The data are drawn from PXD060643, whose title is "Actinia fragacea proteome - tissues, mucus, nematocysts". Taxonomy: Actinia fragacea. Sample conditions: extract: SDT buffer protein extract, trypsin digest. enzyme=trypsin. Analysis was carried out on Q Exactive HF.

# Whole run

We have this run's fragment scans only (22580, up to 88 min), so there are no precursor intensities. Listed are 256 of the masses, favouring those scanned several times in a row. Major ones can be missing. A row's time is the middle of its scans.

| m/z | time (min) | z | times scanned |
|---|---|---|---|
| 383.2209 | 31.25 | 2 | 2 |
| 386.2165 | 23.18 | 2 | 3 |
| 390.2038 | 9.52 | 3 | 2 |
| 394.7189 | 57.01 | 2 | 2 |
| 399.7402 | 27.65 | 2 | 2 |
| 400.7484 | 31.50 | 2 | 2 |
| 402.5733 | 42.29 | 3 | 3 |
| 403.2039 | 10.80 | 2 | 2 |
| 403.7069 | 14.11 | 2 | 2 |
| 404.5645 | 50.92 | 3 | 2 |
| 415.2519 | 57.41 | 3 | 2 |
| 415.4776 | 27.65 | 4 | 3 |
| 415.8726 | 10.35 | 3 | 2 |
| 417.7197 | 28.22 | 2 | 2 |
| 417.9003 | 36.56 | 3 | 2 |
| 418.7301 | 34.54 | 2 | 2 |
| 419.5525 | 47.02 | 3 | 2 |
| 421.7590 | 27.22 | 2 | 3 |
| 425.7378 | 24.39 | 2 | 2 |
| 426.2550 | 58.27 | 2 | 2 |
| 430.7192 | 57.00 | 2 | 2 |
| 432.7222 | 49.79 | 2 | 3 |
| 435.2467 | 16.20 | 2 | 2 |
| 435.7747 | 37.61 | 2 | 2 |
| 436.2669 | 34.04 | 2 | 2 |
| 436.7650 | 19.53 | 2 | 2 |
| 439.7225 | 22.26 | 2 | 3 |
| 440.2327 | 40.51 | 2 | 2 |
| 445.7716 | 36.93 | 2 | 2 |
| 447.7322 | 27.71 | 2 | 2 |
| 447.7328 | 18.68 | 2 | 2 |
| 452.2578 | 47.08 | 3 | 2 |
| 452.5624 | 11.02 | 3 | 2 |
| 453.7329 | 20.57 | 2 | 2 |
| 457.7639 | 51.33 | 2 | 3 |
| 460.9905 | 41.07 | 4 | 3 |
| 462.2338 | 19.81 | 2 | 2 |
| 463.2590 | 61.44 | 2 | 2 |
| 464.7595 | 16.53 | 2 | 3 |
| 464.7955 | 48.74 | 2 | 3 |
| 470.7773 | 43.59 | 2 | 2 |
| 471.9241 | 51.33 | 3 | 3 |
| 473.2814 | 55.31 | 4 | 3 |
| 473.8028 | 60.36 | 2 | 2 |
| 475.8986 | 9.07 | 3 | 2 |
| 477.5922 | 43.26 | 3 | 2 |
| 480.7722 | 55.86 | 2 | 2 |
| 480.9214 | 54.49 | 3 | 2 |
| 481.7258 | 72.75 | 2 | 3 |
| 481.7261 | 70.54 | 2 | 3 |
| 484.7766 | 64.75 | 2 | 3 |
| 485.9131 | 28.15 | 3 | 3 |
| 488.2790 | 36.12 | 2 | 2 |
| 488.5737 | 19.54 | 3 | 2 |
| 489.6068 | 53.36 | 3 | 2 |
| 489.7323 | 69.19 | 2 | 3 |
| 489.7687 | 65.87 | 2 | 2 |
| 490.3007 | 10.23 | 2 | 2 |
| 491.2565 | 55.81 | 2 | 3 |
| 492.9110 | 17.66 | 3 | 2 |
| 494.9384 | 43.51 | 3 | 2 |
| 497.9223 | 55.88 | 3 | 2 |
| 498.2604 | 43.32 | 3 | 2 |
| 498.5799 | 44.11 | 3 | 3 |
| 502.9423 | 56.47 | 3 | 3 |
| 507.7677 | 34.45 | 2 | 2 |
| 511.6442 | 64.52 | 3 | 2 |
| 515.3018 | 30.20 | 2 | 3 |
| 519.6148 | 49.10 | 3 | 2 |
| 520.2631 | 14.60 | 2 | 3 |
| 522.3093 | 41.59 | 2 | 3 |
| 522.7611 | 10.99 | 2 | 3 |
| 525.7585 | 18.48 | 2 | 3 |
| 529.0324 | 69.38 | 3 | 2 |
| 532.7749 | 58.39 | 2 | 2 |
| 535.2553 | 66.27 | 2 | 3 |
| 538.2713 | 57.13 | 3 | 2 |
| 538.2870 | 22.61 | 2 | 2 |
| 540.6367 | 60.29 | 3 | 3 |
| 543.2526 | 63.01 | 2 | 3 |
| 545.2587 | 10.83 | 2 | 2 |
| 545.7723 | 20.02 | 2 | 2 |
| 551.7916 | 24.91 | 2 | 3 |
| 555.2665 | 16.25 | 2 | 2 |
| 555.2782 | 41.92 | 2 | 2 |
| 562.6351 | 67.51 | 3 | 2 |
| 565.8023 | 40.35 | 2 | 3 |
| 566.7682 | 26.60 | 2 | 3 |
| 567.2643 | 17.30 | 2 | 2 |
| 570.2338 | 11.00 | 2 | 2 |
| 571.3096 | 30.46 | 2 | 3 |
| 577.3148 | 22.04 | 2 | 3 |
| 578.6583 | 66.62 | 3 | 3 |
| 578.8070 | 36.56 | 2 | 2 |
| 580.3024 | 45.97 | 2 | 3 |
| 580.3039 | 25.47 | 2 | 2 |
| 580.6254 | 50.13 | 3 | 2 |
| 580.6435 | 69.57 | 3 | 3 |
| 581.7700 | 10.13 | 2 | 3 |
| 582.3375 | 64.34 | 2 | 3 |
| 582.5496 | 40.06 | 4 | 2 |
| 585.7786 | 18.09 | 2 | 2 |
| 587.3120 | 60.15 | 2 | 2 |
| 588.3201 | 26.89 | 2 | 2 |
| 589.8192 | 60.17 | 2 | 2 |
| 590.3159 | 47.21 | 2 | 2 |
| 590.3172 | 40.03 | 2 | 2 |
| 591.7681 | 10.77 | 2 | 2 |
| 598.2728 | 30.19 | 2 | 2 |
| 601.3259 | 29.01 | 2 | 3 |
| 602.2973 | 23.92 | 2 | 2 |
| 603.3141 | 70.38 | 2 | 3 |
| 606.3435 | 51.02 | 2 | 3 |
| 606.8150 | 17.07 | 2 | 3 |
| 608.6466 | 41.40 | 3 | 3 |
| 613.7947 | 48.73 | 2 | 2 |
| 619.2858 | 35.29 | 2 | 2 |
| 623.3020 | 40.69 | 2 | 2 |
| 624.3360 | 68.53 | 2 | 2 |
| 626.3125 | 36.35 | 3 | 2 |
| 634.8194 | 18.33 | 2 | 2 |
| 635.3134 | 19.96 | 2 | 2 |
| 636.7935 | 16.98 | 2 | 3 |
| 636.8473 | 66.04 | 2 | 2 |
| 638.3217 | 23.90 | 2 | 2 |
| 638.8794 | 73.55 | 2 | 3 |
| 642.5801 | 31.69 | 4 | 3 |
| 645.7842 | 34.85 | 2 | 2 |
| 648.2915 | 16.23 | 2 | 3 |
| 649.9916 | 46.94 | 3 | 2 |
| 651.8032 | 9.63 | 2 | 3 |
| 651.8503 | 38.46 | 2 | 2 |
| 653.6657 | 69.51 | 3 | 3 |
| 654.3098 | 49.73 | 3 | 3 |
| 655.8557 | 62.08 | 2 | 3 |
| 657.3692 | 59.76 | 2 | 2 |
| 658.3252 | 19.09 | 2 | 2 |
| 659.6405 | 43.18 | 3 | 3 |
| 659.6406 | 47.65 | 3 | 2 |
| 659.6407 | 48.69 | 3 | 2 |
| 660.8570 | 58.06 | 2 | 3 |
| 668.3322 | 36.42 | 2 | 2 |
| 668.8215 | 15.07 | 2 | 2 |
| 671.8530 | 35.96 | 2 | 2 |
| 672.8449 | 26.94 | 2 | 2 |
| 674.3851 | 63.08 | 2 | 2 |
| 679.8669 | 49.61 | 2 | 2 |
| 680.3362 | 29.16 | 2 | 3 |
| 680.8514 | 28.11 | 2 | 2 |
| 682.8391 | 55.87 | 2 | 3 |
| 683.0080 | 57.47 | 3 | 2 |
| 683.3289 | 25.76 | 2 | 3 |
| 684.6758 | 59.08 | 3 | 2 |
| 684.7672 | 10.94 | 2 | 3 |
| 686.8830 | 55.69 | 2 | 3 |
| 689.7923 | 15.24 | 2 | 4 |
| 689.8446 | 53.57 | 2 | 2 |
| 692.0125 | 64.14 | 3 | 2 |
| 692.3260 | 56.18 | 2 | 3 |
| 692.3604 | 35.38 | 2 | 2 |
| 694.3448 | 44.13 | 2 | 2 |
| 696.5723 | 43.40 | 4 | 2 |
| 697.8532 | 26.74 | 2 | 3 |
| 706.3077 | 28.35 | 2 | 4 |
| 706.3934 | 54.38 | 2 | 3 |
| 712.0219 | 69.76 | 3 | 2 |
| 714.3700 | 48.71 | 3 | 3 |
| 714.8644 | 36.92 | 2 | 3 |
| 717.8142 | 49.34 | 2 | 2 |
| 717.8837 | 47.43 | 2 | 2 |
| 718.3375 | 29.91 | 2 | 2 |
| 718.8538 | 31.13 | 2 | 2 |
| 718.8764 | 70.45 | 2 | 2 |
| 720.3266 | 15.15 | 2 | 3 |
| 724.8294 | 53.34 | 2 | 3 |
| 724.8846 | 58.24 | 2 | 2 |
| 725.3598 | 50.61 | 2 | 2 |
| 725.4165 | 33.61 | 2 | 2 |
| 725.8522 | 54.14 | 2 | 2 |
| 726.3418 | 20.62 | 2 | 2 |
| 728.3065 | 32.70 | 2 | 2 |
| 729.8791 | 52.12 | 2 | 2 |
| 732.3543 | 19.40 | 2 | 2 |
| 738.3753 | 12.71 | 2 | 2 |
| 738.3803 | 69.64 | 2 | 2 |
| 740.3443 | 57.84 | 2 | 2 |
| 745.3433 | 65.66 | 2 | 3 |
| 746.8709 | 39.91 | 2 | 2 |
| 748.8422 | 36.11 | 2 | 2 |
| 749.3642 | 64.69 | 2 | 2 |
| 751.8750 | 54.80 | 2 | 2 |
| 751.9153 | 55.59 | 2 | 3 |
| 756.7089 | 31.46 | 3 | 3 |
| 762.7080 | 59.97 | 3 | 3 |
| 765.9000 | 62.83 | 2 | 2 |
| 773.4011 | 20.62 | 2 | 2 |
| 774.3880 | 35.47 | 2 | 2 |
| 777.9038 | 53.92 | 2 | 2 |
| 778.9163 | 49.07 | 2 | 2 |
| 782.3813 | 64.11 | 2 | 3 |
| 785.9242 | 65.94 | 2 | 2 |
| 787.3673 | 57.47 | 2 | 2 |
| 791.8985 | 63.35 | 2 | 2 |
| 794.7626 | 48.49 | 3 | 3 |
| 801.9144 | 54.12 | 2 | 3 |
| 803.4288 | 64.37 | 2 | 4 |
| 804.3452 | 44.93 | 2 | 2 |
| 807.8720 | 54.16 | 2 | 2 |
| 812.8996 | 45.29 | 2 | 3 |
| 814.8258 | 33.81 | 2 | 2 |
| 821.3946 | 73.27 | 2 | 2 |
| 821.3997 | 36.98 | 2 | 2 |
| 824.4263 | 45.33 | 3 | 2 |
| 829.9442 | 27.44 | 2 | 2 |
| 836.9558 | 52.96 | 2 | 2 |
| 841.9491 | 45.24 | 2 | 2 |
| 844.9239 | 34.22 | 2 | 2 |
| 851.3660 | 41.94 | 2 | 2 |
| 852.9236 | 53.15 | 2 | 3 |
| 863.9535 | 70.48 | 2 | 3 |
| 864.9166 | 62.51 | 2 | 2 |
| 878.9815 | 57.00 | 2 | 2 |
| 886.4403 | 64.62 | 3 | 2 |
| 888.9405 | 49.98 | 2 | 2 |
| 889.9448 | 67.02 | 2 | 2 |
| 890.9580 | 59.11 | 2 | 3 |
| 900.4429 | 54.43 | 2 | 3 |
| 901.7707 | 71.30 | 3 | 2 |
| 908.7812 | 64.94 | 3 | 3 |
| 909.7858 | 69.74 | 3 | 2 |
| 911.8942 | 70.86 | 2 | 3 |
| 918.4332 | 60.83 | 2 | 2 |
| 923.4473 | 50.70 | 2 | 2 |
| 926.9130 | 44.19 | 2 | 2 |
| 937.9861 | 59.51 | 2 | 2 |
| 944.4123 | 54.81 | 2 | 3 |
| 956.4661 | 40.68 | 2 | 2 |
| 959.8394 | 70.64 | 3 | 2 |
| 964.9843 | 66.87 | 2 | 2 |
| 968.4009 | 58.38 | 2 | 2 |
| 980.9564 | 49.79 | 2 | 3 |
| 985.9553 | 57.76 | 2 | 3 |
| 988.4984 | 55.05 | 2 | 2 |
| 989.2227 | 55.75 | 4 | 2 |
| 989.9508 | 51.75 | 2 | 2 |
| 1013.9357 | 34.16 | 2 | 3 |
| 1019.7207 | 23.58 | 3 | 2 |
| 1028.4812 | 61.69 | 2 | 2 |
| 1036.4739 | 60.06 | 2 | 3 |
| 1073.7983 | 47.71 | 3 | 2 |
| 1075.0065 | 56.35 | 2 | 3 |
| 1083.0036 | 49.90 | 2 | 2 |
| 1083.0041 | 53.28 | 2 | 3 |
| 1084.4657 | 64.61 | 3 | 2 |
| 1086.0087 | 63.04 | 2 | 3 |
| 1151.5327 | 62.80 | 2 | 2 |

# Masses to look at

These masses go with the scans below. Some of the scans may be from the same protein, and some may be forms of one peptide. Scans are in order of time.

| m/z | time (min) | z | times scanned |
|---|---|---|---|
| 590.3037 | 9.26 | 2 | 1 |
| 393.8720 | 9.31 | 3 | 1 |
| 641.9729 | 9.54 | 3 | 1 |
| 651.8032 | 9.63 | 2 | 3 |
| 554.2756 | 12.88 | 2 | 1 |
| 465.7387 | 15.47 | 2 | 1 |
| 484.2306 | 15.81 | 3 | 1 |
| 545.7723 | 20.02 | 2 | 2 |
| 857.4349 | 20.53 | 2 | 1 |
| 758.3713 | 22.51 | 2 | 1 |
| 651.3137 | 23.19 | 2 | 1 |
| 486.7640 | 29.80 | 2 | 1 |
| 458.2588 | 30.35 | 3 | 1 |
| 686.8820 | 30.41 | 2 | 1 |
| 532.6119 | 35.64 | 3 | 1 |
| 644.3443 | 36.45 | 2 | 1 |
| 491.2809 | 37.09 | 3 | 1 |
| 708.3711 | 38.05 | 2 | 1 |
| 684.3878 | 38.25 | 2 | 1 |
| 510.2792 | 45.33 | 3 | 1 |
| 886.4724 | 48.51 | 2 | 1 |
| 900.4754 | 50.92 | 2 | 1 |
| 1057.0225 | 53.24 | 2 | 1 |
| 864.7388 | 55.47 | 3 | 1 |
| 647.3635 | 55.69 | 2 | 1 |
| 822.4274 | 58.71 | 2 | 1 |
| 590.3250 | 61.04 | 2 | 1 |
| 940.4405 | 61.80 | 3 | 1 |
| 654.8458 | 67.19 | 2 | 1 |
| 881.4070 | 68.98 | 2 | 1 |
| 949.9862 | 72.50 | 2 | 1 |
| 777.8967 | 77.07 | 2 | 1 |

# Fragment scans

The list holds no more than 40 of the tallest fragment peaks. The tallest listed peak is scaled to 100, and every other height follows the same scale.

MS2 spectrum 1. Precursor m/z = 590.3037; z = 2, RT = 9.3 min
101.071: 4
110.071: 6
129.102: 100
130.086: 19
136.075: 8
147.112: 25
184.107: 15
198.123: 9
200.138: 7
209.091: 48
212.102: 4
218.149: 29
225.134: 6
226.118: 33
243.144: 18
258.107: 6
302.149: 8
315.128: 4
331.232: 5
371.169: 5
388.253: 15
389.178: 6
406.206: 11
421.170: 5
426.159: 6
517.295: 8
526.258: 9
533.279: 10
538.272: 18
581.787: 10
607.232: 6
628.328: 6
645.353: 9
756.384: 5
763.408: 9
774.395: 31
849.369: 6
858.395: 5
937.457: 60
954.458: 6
Labelled peaks: 147.112 y(1); 218.149 y(2); 331.232 y(3); 388.253 y(4); 517.295 y(5); 645.353 y(6); 774.395 y(7); 937.457 y(8); 533.279 y(9)(2+); 243.144 b(2); 406.206 b(3); 849.369 b(7); 129.102 y(1)-H2O; 130.086 y(1)-NH3; 200.138 y(2)-H2O; 628.328 y(6)-NH3; 756.384 y(7)-H2O; 225.134 b(2)-H2O; 226.118 b(2)-NH3; 389.178 b(3)-NH3; 581.787 prec-NH3(2+); 258.107 internal EQ; 315.128 internal QEG; 421.170 internal YEQ; 101.071 imm. Q; 136.075 imm. Y
Putative peptide: NKYEQEGIAK [secure]

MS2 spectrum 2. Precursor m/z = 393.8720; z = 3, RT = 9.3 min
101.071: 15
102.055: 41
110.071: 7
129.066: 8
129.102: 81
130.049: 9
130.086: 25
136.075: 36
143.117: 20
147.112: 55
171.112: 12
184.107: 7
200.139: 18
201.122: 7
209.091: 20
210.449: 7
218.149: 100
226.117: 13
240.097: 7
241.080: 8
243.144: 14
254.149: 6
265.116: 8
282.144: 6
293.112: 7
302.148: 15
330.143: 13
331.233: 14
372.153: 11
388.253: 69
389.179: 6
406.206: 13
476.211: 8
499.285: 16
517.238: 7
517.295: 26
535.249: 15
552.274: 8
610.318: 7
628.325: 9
Same neutral mass as scan 1, in a different charge state and at about the same time. Shared peaks include scan 1's b(2), b(3), y(1), y(2), y(3), y(4) and y(5).
Labelled peaks: 147.112 y(1); 218.149 y(2); 331.233 y(3); 388.253 y(4); 517.295 y(5); 243.144 b(2); 406.206 b(3); 535.249 b(4); 129.102 y(1)-H2O; 130.086 y(1)-NH3; 200.139 y(2)-H2O; 201.122 y(2)-NH3; 499.285 y(5)-H2O; 628.325 y(6)-NH3; 226.117 b(2)-NH3; 389.179 b(3)-NH3; 517.238 b(4)-H2O; 143.117 internal GI-CO; 171.112 internal GI; 265.116 internal YE-CO; 293.112 internal YE; 101.071 imm. Q; 102.055 imm. E; 136.075 imm. Y
Putative peptide: NKYEQEGIAK [secure]

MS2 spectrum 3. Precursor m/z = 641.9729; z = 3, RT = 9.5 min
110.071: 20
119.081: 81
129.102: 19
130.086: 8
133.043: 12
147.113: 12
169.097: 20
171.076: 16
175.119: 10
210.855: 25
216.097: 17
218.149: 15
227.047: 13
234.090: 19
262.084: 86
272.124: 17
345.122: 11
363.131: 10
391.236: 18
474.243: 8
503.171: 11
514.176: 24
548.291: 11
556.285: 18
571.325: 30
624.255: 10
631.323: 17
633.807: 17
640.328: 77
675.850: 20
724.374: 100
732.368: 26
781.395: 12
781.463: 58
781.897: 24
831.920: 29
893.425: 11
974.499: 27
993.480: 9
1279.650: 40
Labelled peaks: 147.113 y(1); 218.149 y(2); 732.368 y(7); 974.499 y(10); 556.285 y(11)(2+); 1279.650 y(13); 640.328 y(13)(2+); 675.850 y(14)(2+); 724.374 y(15)(2+); 781.395 y(16)(2+); 831.920 y(17)(2+); 262.084 b(2); 363.131 b(3); 129.102 y(1)-H2O; 130.086 y(1)-NH3; 631.323 y(13)-H2O(2+); 345.122 b(3)-H2O; 234.090 a(2); 169.097 internal PA; 216.097 internal TN; 474.243 internal PAPAH; 548.291 internal PAHGGK; 110.071 imm. H; 133.043 imm. C(cam)
Putative peptide: TC[Carbamidomethyl]TNPAPAHGGKPC[Carbamidomethyl]SGLAK [probable]

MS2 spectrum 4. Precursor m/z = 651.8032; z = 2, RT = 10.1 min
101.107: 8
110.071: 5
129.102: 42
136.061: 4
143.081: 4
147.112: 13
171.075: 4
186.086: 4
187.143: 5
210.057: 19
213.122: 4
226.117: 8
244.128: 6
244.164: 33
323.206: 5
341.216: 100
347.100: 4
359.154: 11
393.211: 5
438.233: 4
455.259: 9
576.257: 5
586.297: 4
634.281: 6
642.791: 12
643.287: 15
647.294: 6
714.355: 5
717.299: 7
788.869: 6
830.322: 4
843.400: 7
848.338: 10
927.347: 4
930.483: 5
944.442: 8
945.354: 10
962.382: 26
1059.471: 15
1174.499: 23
Labelled peaks: 147.112 y(1); 244.164 y(2); 341.216 y(3); 455.259 y(4); 586.297 y(5); 714.355 y(6); 843.400 y(7); 944.442 y(8); 1059.471 y(9); 1174.499 y(10); 244.128 b(2); 359.154 b(3); 717.299 b(6); 848.338 b(7); 962.382 b(8); 129.102 y(1)-H2O; 323.206 y(3)-H2O; 438.233 y(4)-NH3; 226.117 b(2)-H2O; 830.322 b(7)-H2O; 945.354 b(8)-NH3; 101.107 a(1); 642.791 prec-H2O(2+); 643.287 prec-NH3(2+)
Putative peptide: KDDTEQMNPPK [secure]

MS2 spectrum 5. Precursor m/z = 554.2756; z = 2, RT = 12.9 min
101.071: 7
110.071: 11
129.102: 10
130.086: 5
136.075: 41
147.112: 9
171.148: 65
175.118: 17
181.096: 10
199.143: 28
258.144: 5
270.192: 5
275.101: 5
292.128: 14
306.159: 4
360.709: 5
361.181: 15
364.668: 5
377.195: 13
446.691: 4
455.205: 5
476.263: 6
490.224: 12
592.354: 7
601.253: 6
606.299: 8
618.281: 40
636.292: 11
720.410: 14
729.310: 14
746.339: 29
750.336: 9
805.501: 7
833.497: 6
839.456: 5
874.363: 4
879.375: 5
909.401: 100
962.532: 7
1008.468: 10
Labelled peaks: 175.118 y(1); 361.181 y(3); 490.224 y(4); 618.281 y(5); 746.339 y(6); 909.401 y(7); 455.205 y(7)(2+); 1008.468 y(8); 199.143 b(2); 601.253 y(5)-NH3; 729.310 y(6)-NH3; 364.668 y(6)-H2O(2+); 446.691 y(7)-NH3(2+); 171.148 a(2); 292.128 internal YQ; 101.071 imm. Q; 136.075 imm. Y
Putative peptide: VVYQQEGER [secure]
Another precursor seems to contribute: RLPPQQIEK (2+, m/z 554.83): 147.112 y(1); 270.192 b(2); 592.354 b(5); 720.410 b(6); 833.497 b(7); 839.456 y(7); 962.532 b(8)

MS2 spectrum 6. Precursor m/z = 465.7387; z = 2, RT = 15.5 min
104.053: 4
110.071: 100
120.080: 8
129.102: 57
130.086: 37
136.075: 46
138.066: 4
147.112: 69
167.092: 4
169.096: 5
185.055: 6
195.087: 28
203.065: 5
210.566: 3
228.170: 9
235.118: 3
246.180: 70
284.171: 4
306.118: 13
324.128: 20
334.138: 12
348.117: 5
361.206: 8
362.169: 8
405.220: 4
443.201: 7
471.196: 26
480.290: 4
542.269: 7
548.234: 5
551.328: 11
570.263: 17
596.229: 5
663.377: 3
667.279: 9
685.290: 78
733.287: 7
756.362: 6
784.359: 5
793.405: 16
Labelled peaks: 147.112 y(1); 246.180 y(2); 361.206 y(3); 793.405 y(7); 195.087 b(2); 324.128 b(3); 471.196 b(4); 570.263 b(5); 685.290 b(6); 784.359 b(7); 129.102 y(1)-H2O; 130.086 y(1)-NH3; 228.170 y(2)-H2O; 306.118 b(3)-H2O; 667.279 b(6)-H2O; 167.092 a(2); 443.201 a(4); 542.269 a(5); 756.362 a(7); 334.138 internal GEF; 362.169 internal FVD; 110.071 imm. H; 120.080 imm. F
Putative peptide: HGEFVDVK [secure]

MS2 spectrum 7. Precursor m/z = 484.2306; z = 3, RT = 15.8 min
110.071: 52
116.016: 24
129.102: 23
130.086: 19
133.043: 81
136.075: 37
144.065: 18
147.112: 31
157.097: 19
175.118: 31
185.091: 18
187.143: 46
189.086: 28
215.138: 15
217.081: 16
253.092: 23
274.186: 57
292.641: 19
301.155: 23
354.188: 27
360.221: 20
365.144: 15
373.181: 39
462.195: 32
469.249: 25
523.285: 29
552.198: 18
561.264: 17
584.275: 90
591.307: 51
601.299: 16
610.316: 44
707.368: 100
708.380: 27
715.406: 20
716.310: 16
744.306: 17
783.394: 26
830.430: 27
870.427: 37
Labelled peaks: 147.112 y(1); 360.221 y(3); 523.285 y(4); 610.316 y(5); 707.368 y(6); 354.188 y(6)(2+); 217.081 b(2); 373.181 b(3); 584.275 b(5); 292.641 b(5)(2+); 744.306 b(6); 129.102 y(1)-H2O; 130.086 y(1)-NH3; 189.086 a(2); 716.310 a(6); 157.097 internal PS-CO; 185.091 internal PS; 365.144 internal SYN; 462.195 internal PSYN; 469.249 internal TRPN; 561.264 internal PSYNV; 133.043 imm. C(cam); 136.075 imm. Y
Putative peptide: DTRPNC[Carbamidomethyl]PSYNVK [secure]

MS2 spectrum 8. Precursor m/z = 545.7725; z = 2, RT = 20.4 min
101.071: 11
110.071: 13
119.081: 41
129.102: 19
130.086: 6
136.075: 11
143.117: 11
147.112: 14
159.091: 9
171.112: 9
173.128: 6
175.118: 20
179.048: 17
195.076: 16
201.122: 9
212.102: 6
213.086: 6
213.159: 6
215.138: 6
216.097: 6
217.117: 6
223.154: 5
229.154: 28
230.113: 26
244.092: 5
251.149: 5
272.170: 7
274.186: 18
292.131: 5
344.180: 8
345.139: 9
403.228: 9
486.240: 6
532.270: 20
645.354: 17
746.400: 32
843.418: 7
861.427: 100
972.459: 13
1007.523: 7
Labelled peaks: 175.118 y(1); 274.186 y(2); 403.228 y(3); 532.270 y(4); 645.354 y(5); 746.400 y(6); 861.427 y(7); 230.113 b(2); 345.139 b(3); 843.418 y(7)-H2O; 972.459 y(8)-NH3; 486.240 y(8)-H2O(2+); 212.102 b(2)-H2O; 213.086 b(2)-NH3; 215.138 internal TL; 216.097 internal QD-CO; 244.092 internal QD; 344.180 internal TLE; 101.071 imm. Q
Putative peptide: TQDTLEEVR [secure]

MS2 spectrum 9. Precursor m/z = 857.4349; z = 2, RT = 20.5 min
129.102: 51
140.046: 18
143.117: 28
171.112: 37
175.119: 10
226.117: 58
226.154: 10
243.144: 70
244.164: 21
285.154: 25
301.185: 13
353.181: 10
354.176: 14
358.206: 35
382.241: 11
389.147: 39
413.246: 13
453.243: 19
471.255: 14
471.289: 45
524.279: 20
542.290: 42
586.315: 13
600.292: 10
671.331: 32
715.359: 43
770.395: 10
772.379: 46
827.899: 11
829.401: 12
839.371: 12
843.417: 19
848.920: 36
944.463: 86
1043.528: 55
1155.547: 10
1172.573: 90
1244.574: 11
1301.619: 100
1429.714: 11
Labelled peaks: 244.164 y(2); 301.185 y(3); 358.206 y(4); 471.289 y(5); 586.315 y(6); 715.359 y(7); 843.417 y(8); 944.463 y(9); 1043.528 y(10); 1172.573 y(11); 1301.619 y(12); 1429.714 y(13); 772.379 y(14)(2+); 171.112 b(2); 285.154 b(3); 413.246 b(4); 542.290 b(5); 671.331 b(6); 770.395 b(7); 129.102 y(1)-H2O; 226.154 y(2)-H2O; 1155.547 y(11)-NH3; 524.279 b(5)-H2O; 143.117 a(2); 848.920 prec-NH3(2+); 243.144 internal NK; 471.255 internal VNKE
Putative peptide: AVNKEEVTQEDLGGPK [secure]

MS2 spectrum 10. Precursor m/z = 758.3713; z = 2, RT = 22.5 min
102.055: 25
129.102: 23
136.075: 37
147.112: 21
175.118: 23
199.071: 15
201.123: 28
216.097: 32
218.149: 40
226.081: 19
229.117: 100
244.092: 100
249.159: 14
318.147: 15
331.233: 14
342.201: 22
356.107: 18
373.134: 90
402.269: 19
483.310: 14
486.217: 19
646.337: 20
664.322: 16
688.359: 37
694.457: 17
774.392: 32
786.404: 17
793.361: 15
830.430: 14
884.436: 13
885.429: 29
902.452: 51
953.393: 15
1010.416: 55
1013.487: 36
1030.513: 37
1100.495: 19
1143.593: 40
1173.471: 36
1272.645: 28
Labelled peaks: 147.112 y(1); 218.149 y(2); 331.233 y(3); 402.269 y(4); 646.337 y(6); 774.392 y(7); 902.452 y(8); 1030.513 y(9); 1143.593 y(10); 1272.645 y(11); 244.092 b(2); 373.134 b(3); 486.217 b(4); 129.102 y(1)-H2O; 201.123 y(2)-NH3; 884.436 y(8)-H2O; 885.429 y(8)-NH3; 1013.487 y(9)-NH3; 226.081 b(2)-H2O; 356.107 b(3)-NH3; 216.097 a(2); 102.055 imm. E
Putative peptide: NEELQQQDEAIAK [secure]

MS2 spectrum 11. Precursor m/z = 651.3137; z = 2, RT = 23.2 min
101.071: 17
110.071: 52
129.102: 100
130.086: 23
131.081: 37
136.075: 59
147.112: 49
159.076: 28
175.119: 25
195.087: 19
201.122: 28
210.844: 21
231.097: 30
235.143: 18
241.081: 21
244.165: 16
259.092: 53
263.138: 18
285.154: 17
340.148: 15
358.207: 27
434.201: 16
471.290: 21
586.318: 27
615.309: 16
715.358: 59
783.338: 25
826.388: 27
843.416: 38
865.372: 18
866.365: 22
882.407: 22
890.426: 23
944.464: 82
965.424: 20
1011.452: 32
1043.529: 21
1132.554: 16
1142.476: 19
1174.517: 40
Relative to scan 9, this peptide measures about 412.24 Da lighter. Shared peaks include scan 9's y(2), y(4), y(5), y(6), y(7), y(8), y(9) and y(10). Shifted by that mass: that scan's b(6) to 259.092 (b(2) here).
Labelled peaks: 147.112 y(1); 244.165 y(2); 358.207 y(4); 471.290 y(5); 586.318 y(6); 715.358 y(7); 843.416 y(8); 944.464 y(9); 1043.529 y(10); 259.092 b(2); 129.102 y(1)-H2O; 130.086 y(1)-NH3; 826.388 y(8)-NH3; 241.081 b(2)-H2O; 340.148 b(3)-H2O; 231.097 a(2); 201.122 internal VT; 101.071 imm. Q
Putative peptide: EEVTQEDLGGPK [secure]

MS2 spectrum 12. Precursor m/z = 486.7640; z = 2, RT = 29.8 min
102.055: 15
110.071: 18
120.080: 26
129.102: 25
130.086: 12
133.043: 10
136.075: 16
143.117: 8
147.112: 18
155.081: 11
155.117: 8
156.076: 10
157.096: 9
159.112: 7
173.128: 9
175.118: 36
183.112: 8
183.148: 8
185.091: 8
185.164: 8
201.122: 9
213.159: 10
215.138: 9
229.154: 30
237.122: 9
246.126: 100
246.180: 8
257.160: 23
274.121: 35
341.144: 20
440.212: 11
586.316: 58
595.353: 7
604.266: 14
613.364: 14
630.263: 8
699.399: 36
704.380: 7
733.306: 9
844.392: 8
Labelled peaks: 147.112 y(1); 246.180 y(2); 586.316 y(5); 699.399 y(6); 274.121 b(2); 129.102 y(1)-H2O; 130.086 y(1)-NH3; 229.154 y(2)-NH3; 133.043 a(1); 246.126 a(2); 341.144 internal PNE; 440.212 internal PNEV; 102.055 imm. E
Putative peptide: C[Carbamidomethyl]IIPNEVK [secure]

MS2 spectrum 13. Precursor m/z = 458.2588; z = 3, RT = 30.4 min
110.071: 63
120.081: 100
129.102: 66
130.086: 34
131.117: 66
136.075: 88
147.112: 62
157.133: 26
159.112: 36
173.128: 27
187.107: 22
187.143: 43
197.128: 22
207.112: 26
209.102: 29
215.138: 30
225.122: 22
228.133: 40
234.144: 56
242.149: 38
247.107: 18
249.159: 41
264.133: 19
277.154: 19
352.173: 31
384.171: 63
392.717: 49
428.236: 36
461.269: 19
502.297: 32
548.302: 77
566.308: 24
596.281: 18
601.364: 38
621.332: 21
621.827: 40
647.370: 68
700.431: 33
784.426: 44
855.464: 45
Labelled peaks: 147.112 y(1); 234.144 y(2); 461.269 y(5); 548.302 y(6); 647.370 y(7); 784.426 y(8); 392.717 y(8)(2+); 855.464 y(9); 428.236 y(9)(2+); 566.308 y(11)(2+); 242.149 b(2); 129.102 y(1)-H2O; 130.086 y(1)-NH3; 621.332 y(12)-H2O(2+); 621.827 y(12)-NH3(2+); 225.122 b(2)-NH3; 159.112 internal VS-CO; 187.107 internal VS; 209.102 internal AH; 228.133 internal GGL; 249.159 internal YL-CO; 277.154 internal YL; 110.071 imm. H; 136.075 imm. Y
Putative peptide: IQYLAHVSGGLSK [secure]

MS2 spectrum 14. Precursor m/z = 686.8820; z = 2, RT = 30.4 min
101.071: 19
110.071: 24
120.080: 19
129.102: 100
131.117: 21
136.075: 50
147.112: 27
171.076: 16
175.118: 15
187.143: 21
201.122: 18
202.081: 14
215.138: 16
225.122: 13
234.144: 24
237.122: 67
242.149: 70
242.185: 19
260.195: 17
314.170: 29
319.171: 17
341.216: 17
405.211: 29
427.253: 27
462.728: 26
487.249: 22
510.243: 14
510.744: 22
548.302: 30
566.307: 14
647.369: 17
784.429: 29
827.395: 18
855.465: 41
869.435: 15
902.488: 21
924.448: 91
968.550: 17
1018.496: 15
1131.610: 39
Same neutral mass as scan 13, in a different charge state and at about the same time. Recurring here: scan 13's b(2), y(1), y(2), y(6), y(7), y(8), y(9) and y(11)(2+).
Labelled peaks: 147.112 y(1); 234.144 y(2); 548.302 y(6); 647.369 y(7); 784.429 y(8); 855.465 y(9); 968.550 y(10); 1131.610 y(11); 566.307 y(11)(2+); 242.149 b(2); 405.211 b(3); 129.102 y(1)-H2O; 225.122 b(2)-NH3; 202.081 internal SGG; 101.071 imm. Q; 110.071 imm. H; 136.075 imm. Y
Putative peptide: IQYLAHVSGGLSK [secure]

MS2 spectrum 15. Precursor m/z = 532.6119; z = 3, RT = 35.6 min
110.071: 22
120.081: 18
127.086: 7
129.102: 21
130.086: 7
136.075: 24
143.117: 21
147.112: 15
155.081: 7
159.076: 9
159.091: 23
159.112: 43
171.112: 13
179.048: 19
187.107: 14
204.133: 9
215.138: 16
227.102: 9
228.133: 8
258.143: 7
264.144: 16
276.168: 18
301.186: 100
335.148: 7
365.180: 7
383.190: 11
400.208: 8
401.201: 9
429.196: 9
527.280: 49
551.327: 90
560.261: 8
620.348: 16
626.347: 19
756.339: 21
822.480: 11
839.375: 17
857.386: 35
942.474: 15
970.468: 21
Labelled peaks: 147.112 y(1); 204.133 y(2); 301.186 y(3); 527.280 y(5); 264.144 y(5)(2+); 626.347 y(6); 400.208 b(3); 756.339 b(7); 857.386 b(8); 429.196 b(8)(2+); 970.468 b(9); 129.102 y(1)-H2O; 130.086 y(1)-NH3; 187.107 y(2)-NH3; 839.375 b(8)-H2O; 942.474 a(9); 127.086 internal PG-CO; 155.081 internal PG; 215.138 internal TI; 227.102 internal PE; 159.091 imm. W
Putative peptide: GWRPGSDTIVPEPGK [secure]

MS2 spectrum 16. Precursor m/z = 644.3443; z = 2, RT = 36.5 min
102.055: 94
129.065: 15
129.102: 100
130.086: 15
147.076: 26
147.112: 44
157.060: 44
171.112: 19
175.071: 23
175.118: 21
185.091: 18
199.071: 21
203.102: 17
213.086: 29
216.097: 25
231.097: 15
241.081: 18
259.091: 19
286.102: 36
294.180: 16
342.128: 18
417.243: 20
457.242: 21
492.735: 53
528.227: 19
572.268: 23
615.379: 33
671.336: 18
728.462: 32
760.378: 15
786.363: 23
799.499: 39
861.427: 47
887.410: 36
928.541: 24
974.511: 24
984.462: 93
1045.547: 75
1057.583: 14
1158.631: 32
Labelled peaks: 147.112 y(1); 615.379 y(6); 728.462 y(7); 799.499 y(8); 928.541 y(9); 1057.583 y(10); 1158.631 y(11); 231.097 b(2); 129.102 y(1)-H2O; 130.086 y(1)-NH3; 213.086 b(2)-H2O; 342.128 b(3)-H2O; 102.055 a(1); 203.102 a(2)
Putative peptide: ETEEALNAALVK [secure]

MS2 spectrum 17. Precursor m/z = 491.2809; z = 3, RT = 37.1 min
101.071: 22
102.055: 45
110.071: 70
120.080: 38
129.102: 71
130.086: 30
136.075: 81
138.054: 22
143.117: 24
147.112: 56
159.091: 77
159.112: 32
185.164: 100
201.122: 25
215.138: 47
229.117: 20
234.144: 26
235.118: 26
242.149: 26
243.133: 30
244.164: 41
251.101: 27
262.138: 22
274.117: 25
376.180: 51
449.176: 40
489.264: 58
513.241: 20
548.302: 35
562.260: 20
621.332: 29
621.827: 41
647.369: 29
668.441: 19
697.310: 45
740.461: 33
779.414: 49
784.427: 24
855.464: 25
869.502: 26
Against scan 13, the neutral mass is about 99.07 Da heavier. Shared peaks include that scan's y(1), y(2), y(6), y(7), y(8) and y(9).
Labelled peaks: 147.112 y(1); 234.144 y(2); 548.302 y(6); 647.369 y(7); 784.427 y(8); 855.464 y(9); 129.102 y(1)-H2O; 130.086 y(1)-NH3; 621.332 y(12)-H2O(2+); 621.827 y(12)-NH3(2+); 185.164 a(2); 101.071 imm. Q; 110.071 imm. H; 136.075 imm. Y
Putative peptide: VIQYLAHVSGGLSK [probable]

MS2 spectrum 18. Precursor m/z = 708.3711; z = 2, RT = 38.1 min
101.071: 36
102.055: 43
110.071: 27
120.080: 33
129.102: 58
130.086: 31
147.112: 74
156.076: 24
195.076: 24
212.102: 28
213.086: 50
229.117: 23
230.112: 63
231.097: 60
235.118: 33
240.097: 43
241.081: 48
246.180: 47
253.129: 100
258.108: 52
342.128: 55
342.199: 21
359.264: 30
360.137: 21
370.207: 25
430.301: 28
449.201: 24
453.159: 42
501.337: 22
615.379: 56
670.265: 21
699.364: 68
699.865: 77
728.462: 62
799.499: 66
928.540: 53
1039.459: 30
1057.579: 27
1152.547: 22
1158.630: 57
Relative to scan 16, the neutral mass is about 128.05 Da heavier. Recurring here: scan 16's y(1), y(6), y(7), y(8), y(9), y(10) and y(11).
Labelled peaks: 147.112 y(1); 246.180 y(2); 359.264 y(3); 430.301 y(4); 501.337 y(5); 615.379 y(6); 728.462 y(7); 799.499 y(8); 928.540 y(9); 1057.579 y(10); 1158.630 y(11); 258.108 b(2); 129.102 y(1)-H2O; 130.086 y(1)-NH3; 240.097 b(2)-H2O; 241.081 b(2)-NH3; 342.128 b(3)-NH3; 670.265 b(6)-H2O; 1039.459 b(10)-H2O; 1152.547 b(11)-H2O; 101.071 a(1); 230.112 a(2); 699.364 prec-H2O(2+); 213.086 internal ET-H2O; 231.097 internal ET; 360.137 internal ETE; 370.207 internal ALNA; 102.055 imm. E; 699.865 prec-H2O(2+) M+1
Putative peptide: QETEEALNAALVK [secure]

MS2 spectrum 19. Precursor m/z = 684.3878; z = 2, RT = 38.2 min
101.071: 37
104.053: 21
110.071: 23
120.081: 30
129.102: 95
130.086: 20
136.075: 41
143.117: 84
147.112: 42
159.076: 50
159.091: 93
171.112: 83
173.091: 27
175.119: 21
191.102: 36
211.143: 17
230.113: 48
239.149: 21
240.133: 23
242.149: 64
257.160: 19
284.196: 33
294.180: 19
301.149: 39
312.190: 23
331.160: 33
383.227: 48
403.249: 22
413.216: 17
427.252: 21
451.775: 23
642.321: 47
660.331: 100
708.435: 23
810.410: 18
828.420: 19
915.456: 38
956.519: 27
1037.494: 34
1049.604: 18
Labelled peaks: 191.102 y(2); 660.331 y(7); 828.420 y(9); 956.519 y(10); 171.112 b(2); 284.196 b(3); 708.435 b(7); 403.249 b(8)(2+); 451.775 b(9)(2+); 1049.604 b(10); 173.091 y(2)-H2O; 230.113 y(3)-H2O; 301.149 y(4)-H2O; 642.321 y(7)-H2O; 810.410 y(9)-H2O; 143.117 a(2); 159.076 internal GT; 242.149 internal IQ; 257.160 internal QK; 413.216 internal APPF; 101.071 imm. Q; 120.081 imm. F
Putative peptide: AVIQKPAPPFAGTA [secure]

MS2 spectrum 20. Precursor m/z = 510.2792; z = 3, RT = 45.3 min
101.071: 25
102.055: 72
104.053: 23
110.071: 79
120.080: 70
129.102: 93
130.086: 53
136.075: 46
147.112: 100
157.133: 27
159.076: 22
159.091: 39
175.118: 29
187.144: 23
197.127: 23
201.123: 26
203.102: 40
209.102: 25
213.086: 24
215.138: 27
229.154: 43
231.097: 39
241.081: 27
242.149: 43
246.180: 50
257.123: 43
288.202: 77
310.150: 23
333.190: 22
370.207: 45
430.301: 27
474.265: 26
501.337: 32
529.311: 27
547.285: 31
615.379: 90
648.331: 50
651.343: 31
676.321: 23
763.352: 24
Against scan 18, the neutral mass is about 113.09 Da heavier. The peaks in common include scan 18's y(1), y(2), y(4), y(5) and y(6).
Labelled peaks: 147.112 y(1); 246.180 y(2); 430.301 y(4); 501.337 y(5); 615.379 y(6); 242.149 b(2); 129.102 y(1)-H2O; 130.086 y(1)-NH3; 229.154 y(2)-NH3; 257.123 internal NAA; 370.207 internal ALNA; 101.071 imm. Q; 102.055 imm. E
Putative peptide: LQETEEALNAALVK [probable]

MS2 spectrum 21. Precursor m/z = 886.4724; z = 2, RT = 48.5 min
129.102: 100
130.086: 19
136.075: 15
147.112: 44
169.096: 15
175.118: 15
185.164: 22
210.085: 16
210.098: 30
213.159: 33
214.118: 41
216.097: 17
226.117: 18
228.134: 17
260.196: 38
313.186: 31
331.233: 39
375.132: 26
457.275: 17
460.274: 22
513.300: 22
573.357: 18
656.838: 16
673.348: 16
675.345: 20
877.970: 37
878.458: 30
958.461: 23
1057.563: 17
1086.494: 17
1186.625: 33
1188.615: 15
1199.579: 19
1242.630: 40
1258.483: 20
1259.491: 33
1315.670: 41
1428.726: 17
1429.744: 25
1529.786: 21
Labelled peaks: 147.112 y(1); 260.196 y(2); 331.233 y(3); 460.274 y(4); 573.357 y(5); 1186.625 y(10); 1315.670 y(11); 1529.786 y(13); 457.275 b(4); 1086.494 b(9); 1199.579 b(10); 656.838 b(11)(2+); 129.102 y(1)-H2O; 130.086 y(1)-NH3; 226.117 b(2)-NH3
Putative peptide: KNTLEEQNELLEALK [secure]

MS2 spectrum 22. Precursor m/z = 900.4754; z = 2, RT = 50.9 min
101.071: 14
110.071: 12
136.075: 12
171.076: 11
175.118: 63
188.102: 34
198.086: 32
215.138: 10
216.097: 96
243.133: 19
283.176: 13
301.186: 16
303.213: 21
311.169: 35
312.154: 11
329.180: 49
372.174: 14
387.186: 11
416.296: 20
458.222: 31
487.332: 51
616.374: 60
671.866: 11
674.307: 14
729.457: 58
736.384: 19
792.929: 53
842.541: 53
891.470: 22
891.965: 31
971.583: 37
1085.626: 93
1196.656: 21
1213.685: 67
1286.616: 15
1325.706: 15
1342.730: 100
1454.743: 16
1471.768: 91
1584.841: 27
Labelled peaks: 175.118 y(1); 303.213 y(2); 416.296 y(3); 487.332 y(4); 616.374 y(5); 729.457 y(6); 842.541 y(7); 971.583 y(8); 1085.626 y(9); 1213.685 y(10); 1342.730 y(11); 671.866 y(11)(2+); 1471.768 y(12); 736.384 y(12)(2+); 1584.841 y(13); 792.929 y(13)(2+); 216.097 b(2); 329.180 b(3); 458.222 b(4); 1196.656 y(10)-NH3; 1325.706 y(11)-NH3; 1454.743 y(12)-NH3; 198.086 b(2)-H2O; 311.169 b(3)-H2O; 312.154 b(3)-NH3; 188.102 a(2); 301.186 a(3); 891.470 prec-H2O(2+); 891.965 prec-NH3(2+); 215.138 internal TL; 243.133 internal LE; 372.174 internal LEE; 101.071 imm. Q
Putative peptide: NTLEEQNELLEALKR [secure]

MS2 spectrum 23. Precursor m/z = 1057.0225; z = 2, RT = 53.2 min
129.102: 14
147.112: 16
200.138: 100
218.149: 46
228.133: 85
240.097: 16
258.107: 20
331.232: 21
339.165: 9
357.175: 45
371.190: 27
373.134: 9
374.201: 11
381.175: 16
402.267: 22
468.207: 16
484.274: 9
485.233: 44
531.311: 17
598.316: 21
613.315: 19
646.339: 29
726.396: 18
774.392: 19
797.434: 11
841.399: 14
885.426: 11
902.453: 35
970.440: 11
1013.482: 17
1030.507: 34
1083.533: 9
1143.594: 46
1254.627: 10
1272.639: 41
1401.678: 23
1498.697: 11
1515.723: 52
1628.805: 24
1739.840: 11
Compared with scan 10, this peptide measures about 597.30 Da heavier. Shared peaks include that scan's y(3), y(4), y(6), y(7), y(8), y(9), y(10) and y(11). Shifted by that mass: that scan's b(2) to 841.399 (b(7) here), b(3) to 970.440 (b(8) here), b(4) to 1083.533 (b(9) here).
Labelled peaks: 147.112 y(1); 218.149 y(2); 331.232 y(3); 402.267 y(4); 531.311 y(5); 646.339 y(6); 774.392 y(7); 902.453 y(8); 1030.507 y(9); 1143.594 y(10); 1272.639 y(11); 1401.678 y(12); 1515.723 y(13); 1628.805 y(14); 228.133 b(2); 357.175 b(3); 485.233 b(4); 598.316 b(5); 841.399 b(7); 970.440 b(8); 1083.533 b(9); 129.102 y(1)-H2O; 885.426 y(8)-NH3; 1013.482 y(9)-NH3; 1254.627 y(11)-H2O; 1498.697 y(13)-NH3; 1739.840 y(15)-NH3; 339.165 b(3)-H2O; 468.207 b(4)-NH3; 200.138 a(2); 240.097 internal EQ-H2O; 258.107 internal EQ; 371.190 internal IEQ; 373.134 internal NEE; 484.274 internal IEQL
Putative peptide: NIEQLNEELQQQDEAIAK [secure]

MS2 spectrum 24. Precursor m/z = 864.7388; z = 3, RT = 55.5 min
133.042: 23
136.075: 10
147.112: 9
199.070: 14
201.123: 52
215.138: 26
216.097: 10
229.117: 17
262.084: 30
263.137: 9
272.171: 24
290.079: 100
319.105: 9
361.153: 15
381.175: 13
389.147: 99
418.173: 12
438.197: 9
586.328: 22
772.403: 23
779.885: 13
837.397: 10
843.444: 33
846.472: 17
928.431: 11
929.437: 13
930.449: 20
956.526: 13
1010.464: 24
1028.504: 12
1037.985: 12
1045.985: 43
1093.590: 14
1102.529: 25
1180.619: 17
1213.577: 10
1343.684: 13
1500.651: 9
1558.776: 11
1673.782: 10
Labelled peaks: 272.171 y(2); 586.328 y(5); 772.403 y(6); 843.444 y(7); 956.526 y(8); 1093.590 y(9); 1180.619 y(10); 1343.684 y(11); 1558.776 y(13); 779.885 y(13)(2+); 1673.782 y(14); 837.397 y(14)(2+); 930.449 y(16)(2+); 1010.464 y(17)(2+); 1045.985 y(18)(2+); 1102.529 y(19)(2+); 290.079 b(2); 389.147 b(3); 133.042 a(1); 262.084 a(2); 361.153 a(3); 201.123 internal EV-CO; 216.097 internal SQ; 229.117 internal EV; 319.105 internal AC[Carbamidomethyl]S; 418.173 internal AC[Carbamidomethyl]SV; 136.075 imm. Y
Putative peptide: C[Carbamidomethyl]EVIAC[Carbamidomethyl]SVDSQYSHLAWTNVPR [secure]

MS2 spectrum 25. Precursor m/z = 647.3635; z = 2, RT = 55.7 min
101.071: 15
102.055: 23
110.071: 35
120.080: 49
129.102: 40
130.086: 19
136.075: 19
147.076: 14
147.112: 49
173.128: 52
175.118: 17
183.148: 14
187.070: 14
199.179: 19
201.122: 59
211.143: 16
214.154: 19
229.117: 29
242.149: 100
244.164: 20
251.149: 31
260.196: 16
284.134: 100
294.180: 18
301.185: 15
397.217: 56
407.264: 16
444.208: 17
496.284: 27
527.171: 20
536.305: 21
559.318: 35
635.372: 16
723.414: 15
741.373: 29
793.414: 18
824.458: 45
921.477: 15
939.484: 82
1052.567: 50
Labelled peaks: 147.076 y(1); 284.134 y(2); 397.217 y(3); 496.284 y(4); 723.414 y(6); 824.458 y(7); 939.484 y(8); 1052.567 y(9); 242.149 b(3); 921.477 y(8)-H2O; 101.071 a(2); 214.154 a(3); 201.122 internal ID-CO; 229.117 internal ID; 251.149 internal LH; 444.208 internal IDTN; 110.071 imm. H
Putative peptide: AGIIDTNLVLHQ [secure]

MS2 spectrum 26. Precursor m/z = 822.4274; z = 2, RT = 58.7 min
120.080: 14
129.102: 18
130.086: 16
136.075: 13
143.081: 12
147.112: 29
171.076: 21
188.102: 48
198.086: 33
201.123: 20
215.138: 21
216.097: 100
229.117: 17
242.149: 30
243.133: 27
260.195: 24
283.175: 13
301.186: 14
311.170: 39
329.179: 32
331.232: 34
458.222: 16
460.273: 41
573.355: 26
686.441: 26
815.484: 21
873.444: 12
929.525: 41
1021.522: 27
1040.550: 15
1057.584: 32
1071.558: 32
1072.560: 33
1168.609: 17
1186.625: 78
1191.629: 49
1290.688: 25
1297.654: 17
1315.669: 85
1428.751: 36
Compared with scan 21, the neutral mass is about 128.09 Da lighter. The peaks in common include that scan's y(1), y(2), y(3), y(4), y(5), y(10) and y(11). Moved by the same mass: scan 21's b(4) to 329.179 (b(3) here).
Labelled peaks: 147.112 y(1); 260.195 y(2); 331.232 y(3); 460.273 y(4); 573.355 y(5); 686.441 y(6); 815.484 y(7); 929.525 y(8); 1057.584 y(9); 1186.625 y(10); 1315.669 y(11); 1428.751 y(12); 216.097 b(2); 329.179 b(3); 458.222 b(4); 129.102 y(1)-H2O; 130.086 y(1)-NH3; 1040.550 y(9)-NH3; 1168.609 y(10)-H2O; 1297.654 y(11)-H2O; 198.086 b(2)-H2O; 311.170 b(3)-H2O; 188.102 a(2); 301.186 a(3); 215.138 internal TL; 243.133 internal LE
Putative peptide: NTLEEQNELLEALK [secure]
Another precursor seems to contribute: GALIVGITNTVGSSISR (2+, m/z 822.97): 242.149 b(3); 1021.522 y(10); 1191.629 y(12); 1290.688 y(13)

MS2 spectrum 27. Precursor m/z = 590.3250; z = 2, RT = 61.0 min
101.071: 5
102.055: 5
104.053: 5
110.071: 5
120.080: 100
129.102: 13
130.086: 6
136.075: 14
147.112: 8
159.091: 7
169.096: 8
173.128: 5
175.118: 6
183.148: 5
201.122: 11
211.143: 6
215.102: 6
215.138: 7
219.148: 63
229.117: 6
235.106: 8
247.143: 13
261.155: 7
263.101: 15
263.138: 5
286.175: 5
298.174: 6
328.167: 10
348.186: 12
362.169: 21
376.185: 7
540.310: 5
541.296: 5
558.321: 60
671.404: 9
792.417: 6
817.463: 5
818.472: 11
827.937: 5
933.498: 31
Labelled peaks: 147.112 y(1); 261.155 y(2); 348.186 y(3); 558.321 y(5); 671.404 y(6); 818.472 y(7); 933.498 y(8); 247.143 b(2); 362.169 b(3); 129.102 y(1)-H2O; 130.086 y(1)-NH3; 540.310 y(5)-H2O; 541.296 y(5)-NH3; 219.148 a(2); 173.128 internal LS-CO; 183.148 internal LP-CO; 201.122 internal LS; 211.143 internal LP; 215.102 internal VD; 235.106 internal DF-CO; 263.101 internal DF; 298.174 internal PLS; 376.185 internal DFL; 120.080 imm. F
Putative peptide: FVDFLPLSNK [secure]

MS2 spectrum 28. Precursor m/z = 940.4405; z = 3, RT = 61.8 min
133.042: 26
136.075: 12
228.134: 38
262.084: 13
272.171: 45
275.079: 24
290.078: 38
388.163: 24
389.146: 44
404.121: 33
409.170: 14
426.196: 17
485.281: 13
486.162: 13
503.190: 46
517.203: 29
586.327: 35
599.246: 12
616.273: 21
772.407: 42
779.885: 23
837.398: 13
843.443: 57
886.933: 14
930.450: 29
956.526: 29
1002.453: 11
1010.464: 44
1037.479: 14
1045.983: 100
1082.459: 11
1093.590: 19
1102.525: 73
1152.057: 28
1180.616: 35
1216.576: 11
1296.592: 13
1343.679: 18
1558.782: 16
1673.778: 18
Relative to scan 24, this peptide measures about 227.11 Da heavier. Shared peaks include scan 24's y(10), y(11), y(13)(2+), y(14)(2+), y(16)(2+), y(17)(2+), y(18)(2+) and y(19)(2+).
Labelled peaks: 272.171 y(2); 485.281 y(4); 586.327 y(5); 772.407 y(6); 843.443 y(7); 956.526 y(8); 1093.590 y(9); 1180.616 y(10); 1343.679 y(11); 779.885 y(13)(2+); 837.398 y(14)(2+); 886.933 y(15)(2+); 930.450 y(16)(2+); 1010.464 y(17)(2+); 1045.983 y(18)(2+); 1102.525 y(19)(2+); 1152.057 y(20)(2+); 1216.576 y(21)(2+); 1296.592 y(22)(2+); 228.134 b(2); 388.163 b(3); 517.203 b(4); 616.273 b(5); 1037.479 y(18)-NH3(2+); 599.246 b(5)-NH3; 262.084 internal C[Carbamidomethyl]E-CO; 275.079 internal NC[Carbamidomethyl]; 290.078 internal C[Carbamidomethyl]E; 389.146 internal C[Carbamidomethyl]EV; 404.121 internal NC[Carbamidomethyl]E; 503.190 internal NC[Carbamidomethyl]EV; 133.042 imm. C(cam); 136.075 imm. Y
Putative peptide: INC[Carbamidomethyl]EVIAC[Carbamidomethyl]SVDSQYSHLAWTNVPR [probable]

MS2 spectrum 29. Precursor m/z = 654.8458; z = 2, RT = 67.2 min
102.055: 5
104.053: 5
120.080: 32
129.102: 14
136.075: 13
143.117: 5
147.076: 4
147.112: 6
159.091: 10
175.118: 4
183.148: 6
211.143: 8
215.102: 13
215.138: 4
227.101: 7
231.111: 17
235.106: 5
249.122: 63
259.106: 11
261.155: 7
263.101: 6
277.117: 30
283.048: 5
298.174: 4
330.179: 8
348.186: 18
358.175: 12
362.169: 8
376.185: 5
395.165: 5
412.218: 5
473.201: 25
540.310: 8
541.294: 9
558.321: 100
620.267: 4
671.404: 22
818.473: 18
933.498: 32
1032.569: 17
Relative to scan 27, this peptide measures about 129.04 Da heavier. Recurring here: scan 27's y(1), y(2), y(3), y(5), y(6), y(7) and y(8). Moved by the same mass: that scan's b(2) to 376.185 (b(3) here).
Labelled peaks: 147.112 y(1); 261.155 y(2); 348.186 y(3); 558.321 y(5); 671.404 y(6); 818.473 y(7); 933.498 y(8); 1032.569 y(9); 277.117 b(2); 376.185 b(3); 129.102 y(1)-H2O; 330.179 y(3)-H2O; 540.310 y(5)-H2O; 541.294 y(5)-NH3; 259.106 b(2)-H2O; 358.175 b(3)-H2O; 473.201 b(4)-H2O; 620.267 b(5)-H2O; 102.055 a(1); 249.122 a(2); 183.148 internal LP-CO; 211.143 internal LP; 215.102 internal VD; 235.106 internal DF-CO; 263.101 internal DF; 298.174 internal PLS; 362.169 internal FVD; 412.218 internal PLSN; 120.080 imm. F
Putative peptide: EFVDFLPLSNK [secure]

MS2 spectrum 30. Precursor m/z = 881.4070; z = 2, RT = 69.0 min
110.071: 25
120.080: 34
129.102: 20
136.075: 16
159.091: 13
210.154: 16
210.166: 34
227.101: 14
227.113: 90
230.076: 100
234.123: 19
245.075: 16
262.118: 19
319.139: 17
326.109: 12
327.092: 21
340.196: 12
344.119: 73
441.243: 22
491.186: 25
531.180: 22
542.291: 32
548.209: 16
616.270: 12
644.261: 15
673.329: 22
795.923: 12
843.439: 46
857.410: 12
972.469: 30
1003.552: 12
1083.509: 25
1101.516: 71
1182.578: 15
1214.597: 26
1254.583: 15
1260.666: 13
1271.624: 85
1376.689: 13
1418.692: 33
Labelled peaks: no assignments
Putative peptide: not identified

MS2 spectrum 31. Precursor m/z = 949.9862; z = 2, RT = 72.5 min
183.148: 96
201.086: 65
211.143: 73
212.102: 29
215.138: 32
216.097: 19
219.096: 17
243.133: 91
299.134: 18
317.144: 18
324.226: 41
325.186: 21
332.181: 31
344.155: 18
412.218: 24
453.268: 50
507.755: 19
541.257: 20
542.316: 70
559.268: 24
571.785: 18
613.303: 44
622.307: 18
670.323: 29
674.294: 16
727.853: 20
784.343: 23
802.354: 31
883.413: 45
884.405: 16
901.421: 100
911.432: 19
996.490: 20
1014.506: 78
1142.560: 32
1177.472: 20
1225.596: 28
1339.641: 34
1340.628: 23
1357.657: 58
Labelled peaks: 219.096 y(2); 332.181 y(3); 542.316 y(5); 216.097 b(3); 317.144 b(4); 559.268 b(6); 674.294 b(7); 802.354 b(8); 901.421 b(9); 1014.506 b(10); 1142.560 b(11); 1357.657 b(13); 201.086 y(2)-H2O; 299.134 b(4)-H2O; 412.218 b(5)-H2O; 541.257 b(6)-H2O; 784.343 b(8)-H2O; 883.413 b(9)-H2O; 996.490 b(10)-H2O; 1225.596 b(12)-H2O; 1339.641 b(13)-H2O; 1340.628 b(13)-NH3; 183.148 internal PI-CO; 211.143 internal PI; 212.102 internal NP; 215.138 internal TL; 243.133 internal LE; 324.226 internal PIL; 325.186 internal NPI; 344.155 internal QTN; 453.268 internal PILE
Putative peptide: TGGTLEDQVIQTNPILEA [secure]

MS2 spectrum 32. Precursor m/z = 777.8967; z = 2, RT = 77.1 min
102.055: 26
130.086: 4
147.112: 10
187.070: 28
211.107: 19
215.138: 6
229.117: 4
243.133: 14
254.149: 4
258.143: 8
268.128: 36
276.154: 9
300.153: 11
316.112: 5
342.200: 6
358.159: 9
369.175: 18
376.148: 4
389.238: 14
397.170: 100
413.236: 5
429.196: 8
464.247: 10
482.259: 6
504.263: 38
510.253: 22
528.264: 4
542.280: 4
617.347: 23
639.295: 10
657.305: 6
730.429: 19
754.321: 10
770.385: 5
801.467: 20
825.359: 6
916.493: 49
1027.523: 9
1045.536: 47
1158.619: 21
Labelled peaks: 147.112 y(1); 276.154 y(2); 389.238 y(3); 504.263 y(4); 617.347 y(5); 730.429 y(6); 801.467 y(7); 916.493 y(8); 1045.536 y(9); 1158.619 y(10); 211.107 b(2); 268.128 b(3); 397.170 b(4); 510.253 b(5); 639.295 b(6); 754.321 b(7); 825.359 b(8); 130.086 y(1)-NH3; 258.143 y(2)-H2O; 1027.523 y(9)-H2O; 369.175 a(4); 482.259 a(5); 187.070 internal GE; 215.138 internal EL-CO; 229.117 internal ID; 243.133 internal EL; 300.153 internal GEL; 316.112 internal EDA; 342.200 internal LID; 358.159 internal LED; 413.236 internal DALI; 429.196 internal GELE; 102.055 imm. E
Putative peptide: LN[Ammonia-loss]GELEDALIDLEK [favoured]

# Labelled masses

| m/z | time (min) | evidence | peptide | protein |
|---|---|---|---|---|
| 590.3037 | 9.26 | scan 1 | NKYEQEGIAK | Myosin heavy chain, striated muscle-like isoform X1 (A0A6P8IE54) |
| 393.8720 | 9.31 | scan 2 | NKYEQEGIAK | Myosin heavy chain, striated muscle-like isoform X1 (A0A6P8IE54) |
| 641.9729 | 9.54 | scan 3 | TC[Carbamidomethyl]TNPAPAHGGKPC[Carbamidomethyl]SGLAK | Uncharacterized protein LOC116296163 isoform X1 (A0A6P8I4Z4) |
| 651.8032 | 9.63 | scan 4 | KDDTEQMNPPK | Myosin heavy chain, striated muscle-like isoform X1 (A0A6P8IE54) |
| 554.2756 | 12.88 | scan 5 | VVYQQEGER | Myosin heavy chain, striated muscle-like isoform X1 (A0A6P8IE54) |
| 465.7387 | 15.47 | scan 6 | HGEFVDVK | thioredoxin-dependent peroxiredoxin (A0A6P8HMN3) |
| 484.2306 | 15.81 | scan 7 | DTRPNC[Carbamidomethyl]PSYNVK | Uncharacterized protein LOC116296163 isoform X1 (A0A6P8I4Z4) |
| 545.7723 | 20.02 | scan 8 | TQDTLEEVR | Myosin heavy chain, striated muscle-like isoform X1 (A0A6P8IE54) |
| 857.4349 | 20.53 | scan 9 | AVNKEEVTQEDLGGPK | Propionyl-CoA carboxylase beta chain, mitochondrial (A0A6P8H929) |
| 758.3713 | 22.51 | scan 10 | NEELQQQDEAIAK | Myosin heavy chain, striated muscle-like isoform X1 (A0A6P8IE54) |
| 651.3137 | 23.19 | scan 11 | EEVTQEDLGGPK | Propionyl-CoA carboxylase beta chain, mitochondrial (A0A6P8H929) |
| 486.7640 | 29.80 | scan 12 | C[Carbamidomethyl]IIPNEVK | Myosin heavy chain, striated muscle-like isoform X1 (A0A6P8IE54) |
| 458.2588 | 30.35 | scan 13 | IQYLAHVSGGLSK | Myosin heavy chain, striated muscle-like isoform X1 (A0A6P8IE54) |
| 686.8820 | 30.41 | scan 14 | IQYLAHVSGGLSK | Myosin heavy chain, striated muscle-like isoform X1 (A0A6P8IE54) |
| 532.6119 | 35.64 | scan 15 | GWRPGSDTIVPEPGK | thioredoxin-dependent peroxiredoxin (A0A6P8HMN3) |
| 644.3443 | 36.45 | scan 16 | ETEEALNAALVK | Myosin heavy chain, striated muscle-like isoform X1 (A0A6P8IE54) |
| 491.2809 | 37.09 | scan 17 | VIQYLAHVSGGLSK | Myosin heavy chain, striated muscle-like isoform X1 (A0A6P8IE54) |
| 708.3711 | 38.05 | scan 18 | QETEEALNAALVK | Myosin heavy chain, striated muscle-like isoform X1 (A0A6P8IE54) |
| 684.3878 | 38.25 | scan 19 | AVIQKPAPPFAGTA | thioredoxin-dependent peroxiredoxin (A0A6P8HMN3) |
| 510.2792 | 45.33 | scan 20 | LQETEEALNAALVK | Myosin heavy chain, striated muscle-like isoform X1 (A0A6P8IE54) |
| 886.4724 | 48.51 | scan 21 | KNTLEEQNELLEALK | Myosin heavy chain, striated muscle-like isoform X1 (A0A6P8IE54) |
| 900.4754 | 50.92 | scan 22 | NTLEEQNELLEALKR | Myosin heavy chain, striated muscle-like isoform X1 (A0A6P8IE54) |
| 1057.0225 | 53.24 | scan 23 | NIEQLNEELQQQDEAIAK | Myosin heavy chain, striated muscle-like isoform X1 (A0A6P8IE54) |
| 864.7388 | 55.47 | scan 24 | C[Carbamidomethyl]EVIAC[Carbamidomethyl]SVDSQYSHLAWTNVPR | thioredoxin-dependent peroxiredoxin (A0A6P8HMN3) |
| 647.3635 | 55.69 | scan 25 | AGIIDTNLVLHQ | Myosin heavy chain, striated muscle-like isoform X1 (A0A6P8IE54) |
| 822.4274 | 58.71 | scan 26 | NTLEEQNELLEALK | Myosin heavy chain, striated muscle-like isoform X1 (A0A6P8IE54) |
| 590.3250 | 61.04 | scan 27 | FVDFLPLSNK | Propionyl-CoA carboxylase beta chain, mitochondrial (A0A6P8H929) |
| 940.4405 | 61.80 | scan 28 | INC[Carbamidomethyl]EVIAC[Carbamidomethyl]SVDSQYSHLAWTNVPR | thioredoxin-dependent peroxiredoxin (A0A6P8HMN3) |
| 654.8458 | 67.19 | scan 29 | EFVDFLPLSNK | Propionyl-CoA carboxylase beta chain, mitochondrial (A0A6P8H929) |
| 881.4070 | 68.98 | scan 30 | unlabelled | - |
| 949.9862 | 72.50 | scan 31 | TGGTLEDQVIQTNPILEA | Myosin heavy chain, striated muscle-like isoform X1 (A0A6P8IE54) |
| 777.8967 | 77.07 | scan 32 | LN[Ammonia-loss]GELEDALIDLEK (uncertain) | Myosin heavy chain, striated muscle-like isoform X1 (A0A6P8IE54), if the peptide is right |

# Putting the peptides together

- Scans 1, 2, 4, 5, 8, 10, 12, 13, 14, 16, 17, 18, 20, 21, 22, 23, 25, 26 and 31: 17 peptides of Myosin heavy chain, striated muscle-like isoform X1 (LOC116299520, A0A6P8IE54, Actinia tenebrosa). These scans cover residues 68-78, 186-199, 208-225, 269-277, 663-670, 672-683, 964-981, 1052-1060, 1363-1372, 1387-1400 and 1475-1490 of its 1948 residues. Scan 32 may belong here too.
- Scans 3 and 7: 2 peptides of Uncharacterized protein LOC116296163 isoform X1 (LOC116296163, A0A6P8I4Z4, Actinia tenebrosa). These scans cover residues 141-152 and 198-216 of its 894 residues.
- Scans 6, 15, 19, 24 and 28: 5 peptides of thioredoxin-dependent peroxiredoxin (LOC116290923, A0A6P8HMN3, Actinia tenebrosa). These scans cover residues 51-64, 68-75, 114-137 and 221-235 of its 244 residues.
- Scans 9, 11, 27 and 29: 4 peptides of Propionyl-CoA carboxylase beta chain, mitochondrial (LOC116286817, A0A6P8H929, Actinia tenebrosa). These scans cover residues 241-256 and 281-291 of its 486 residues.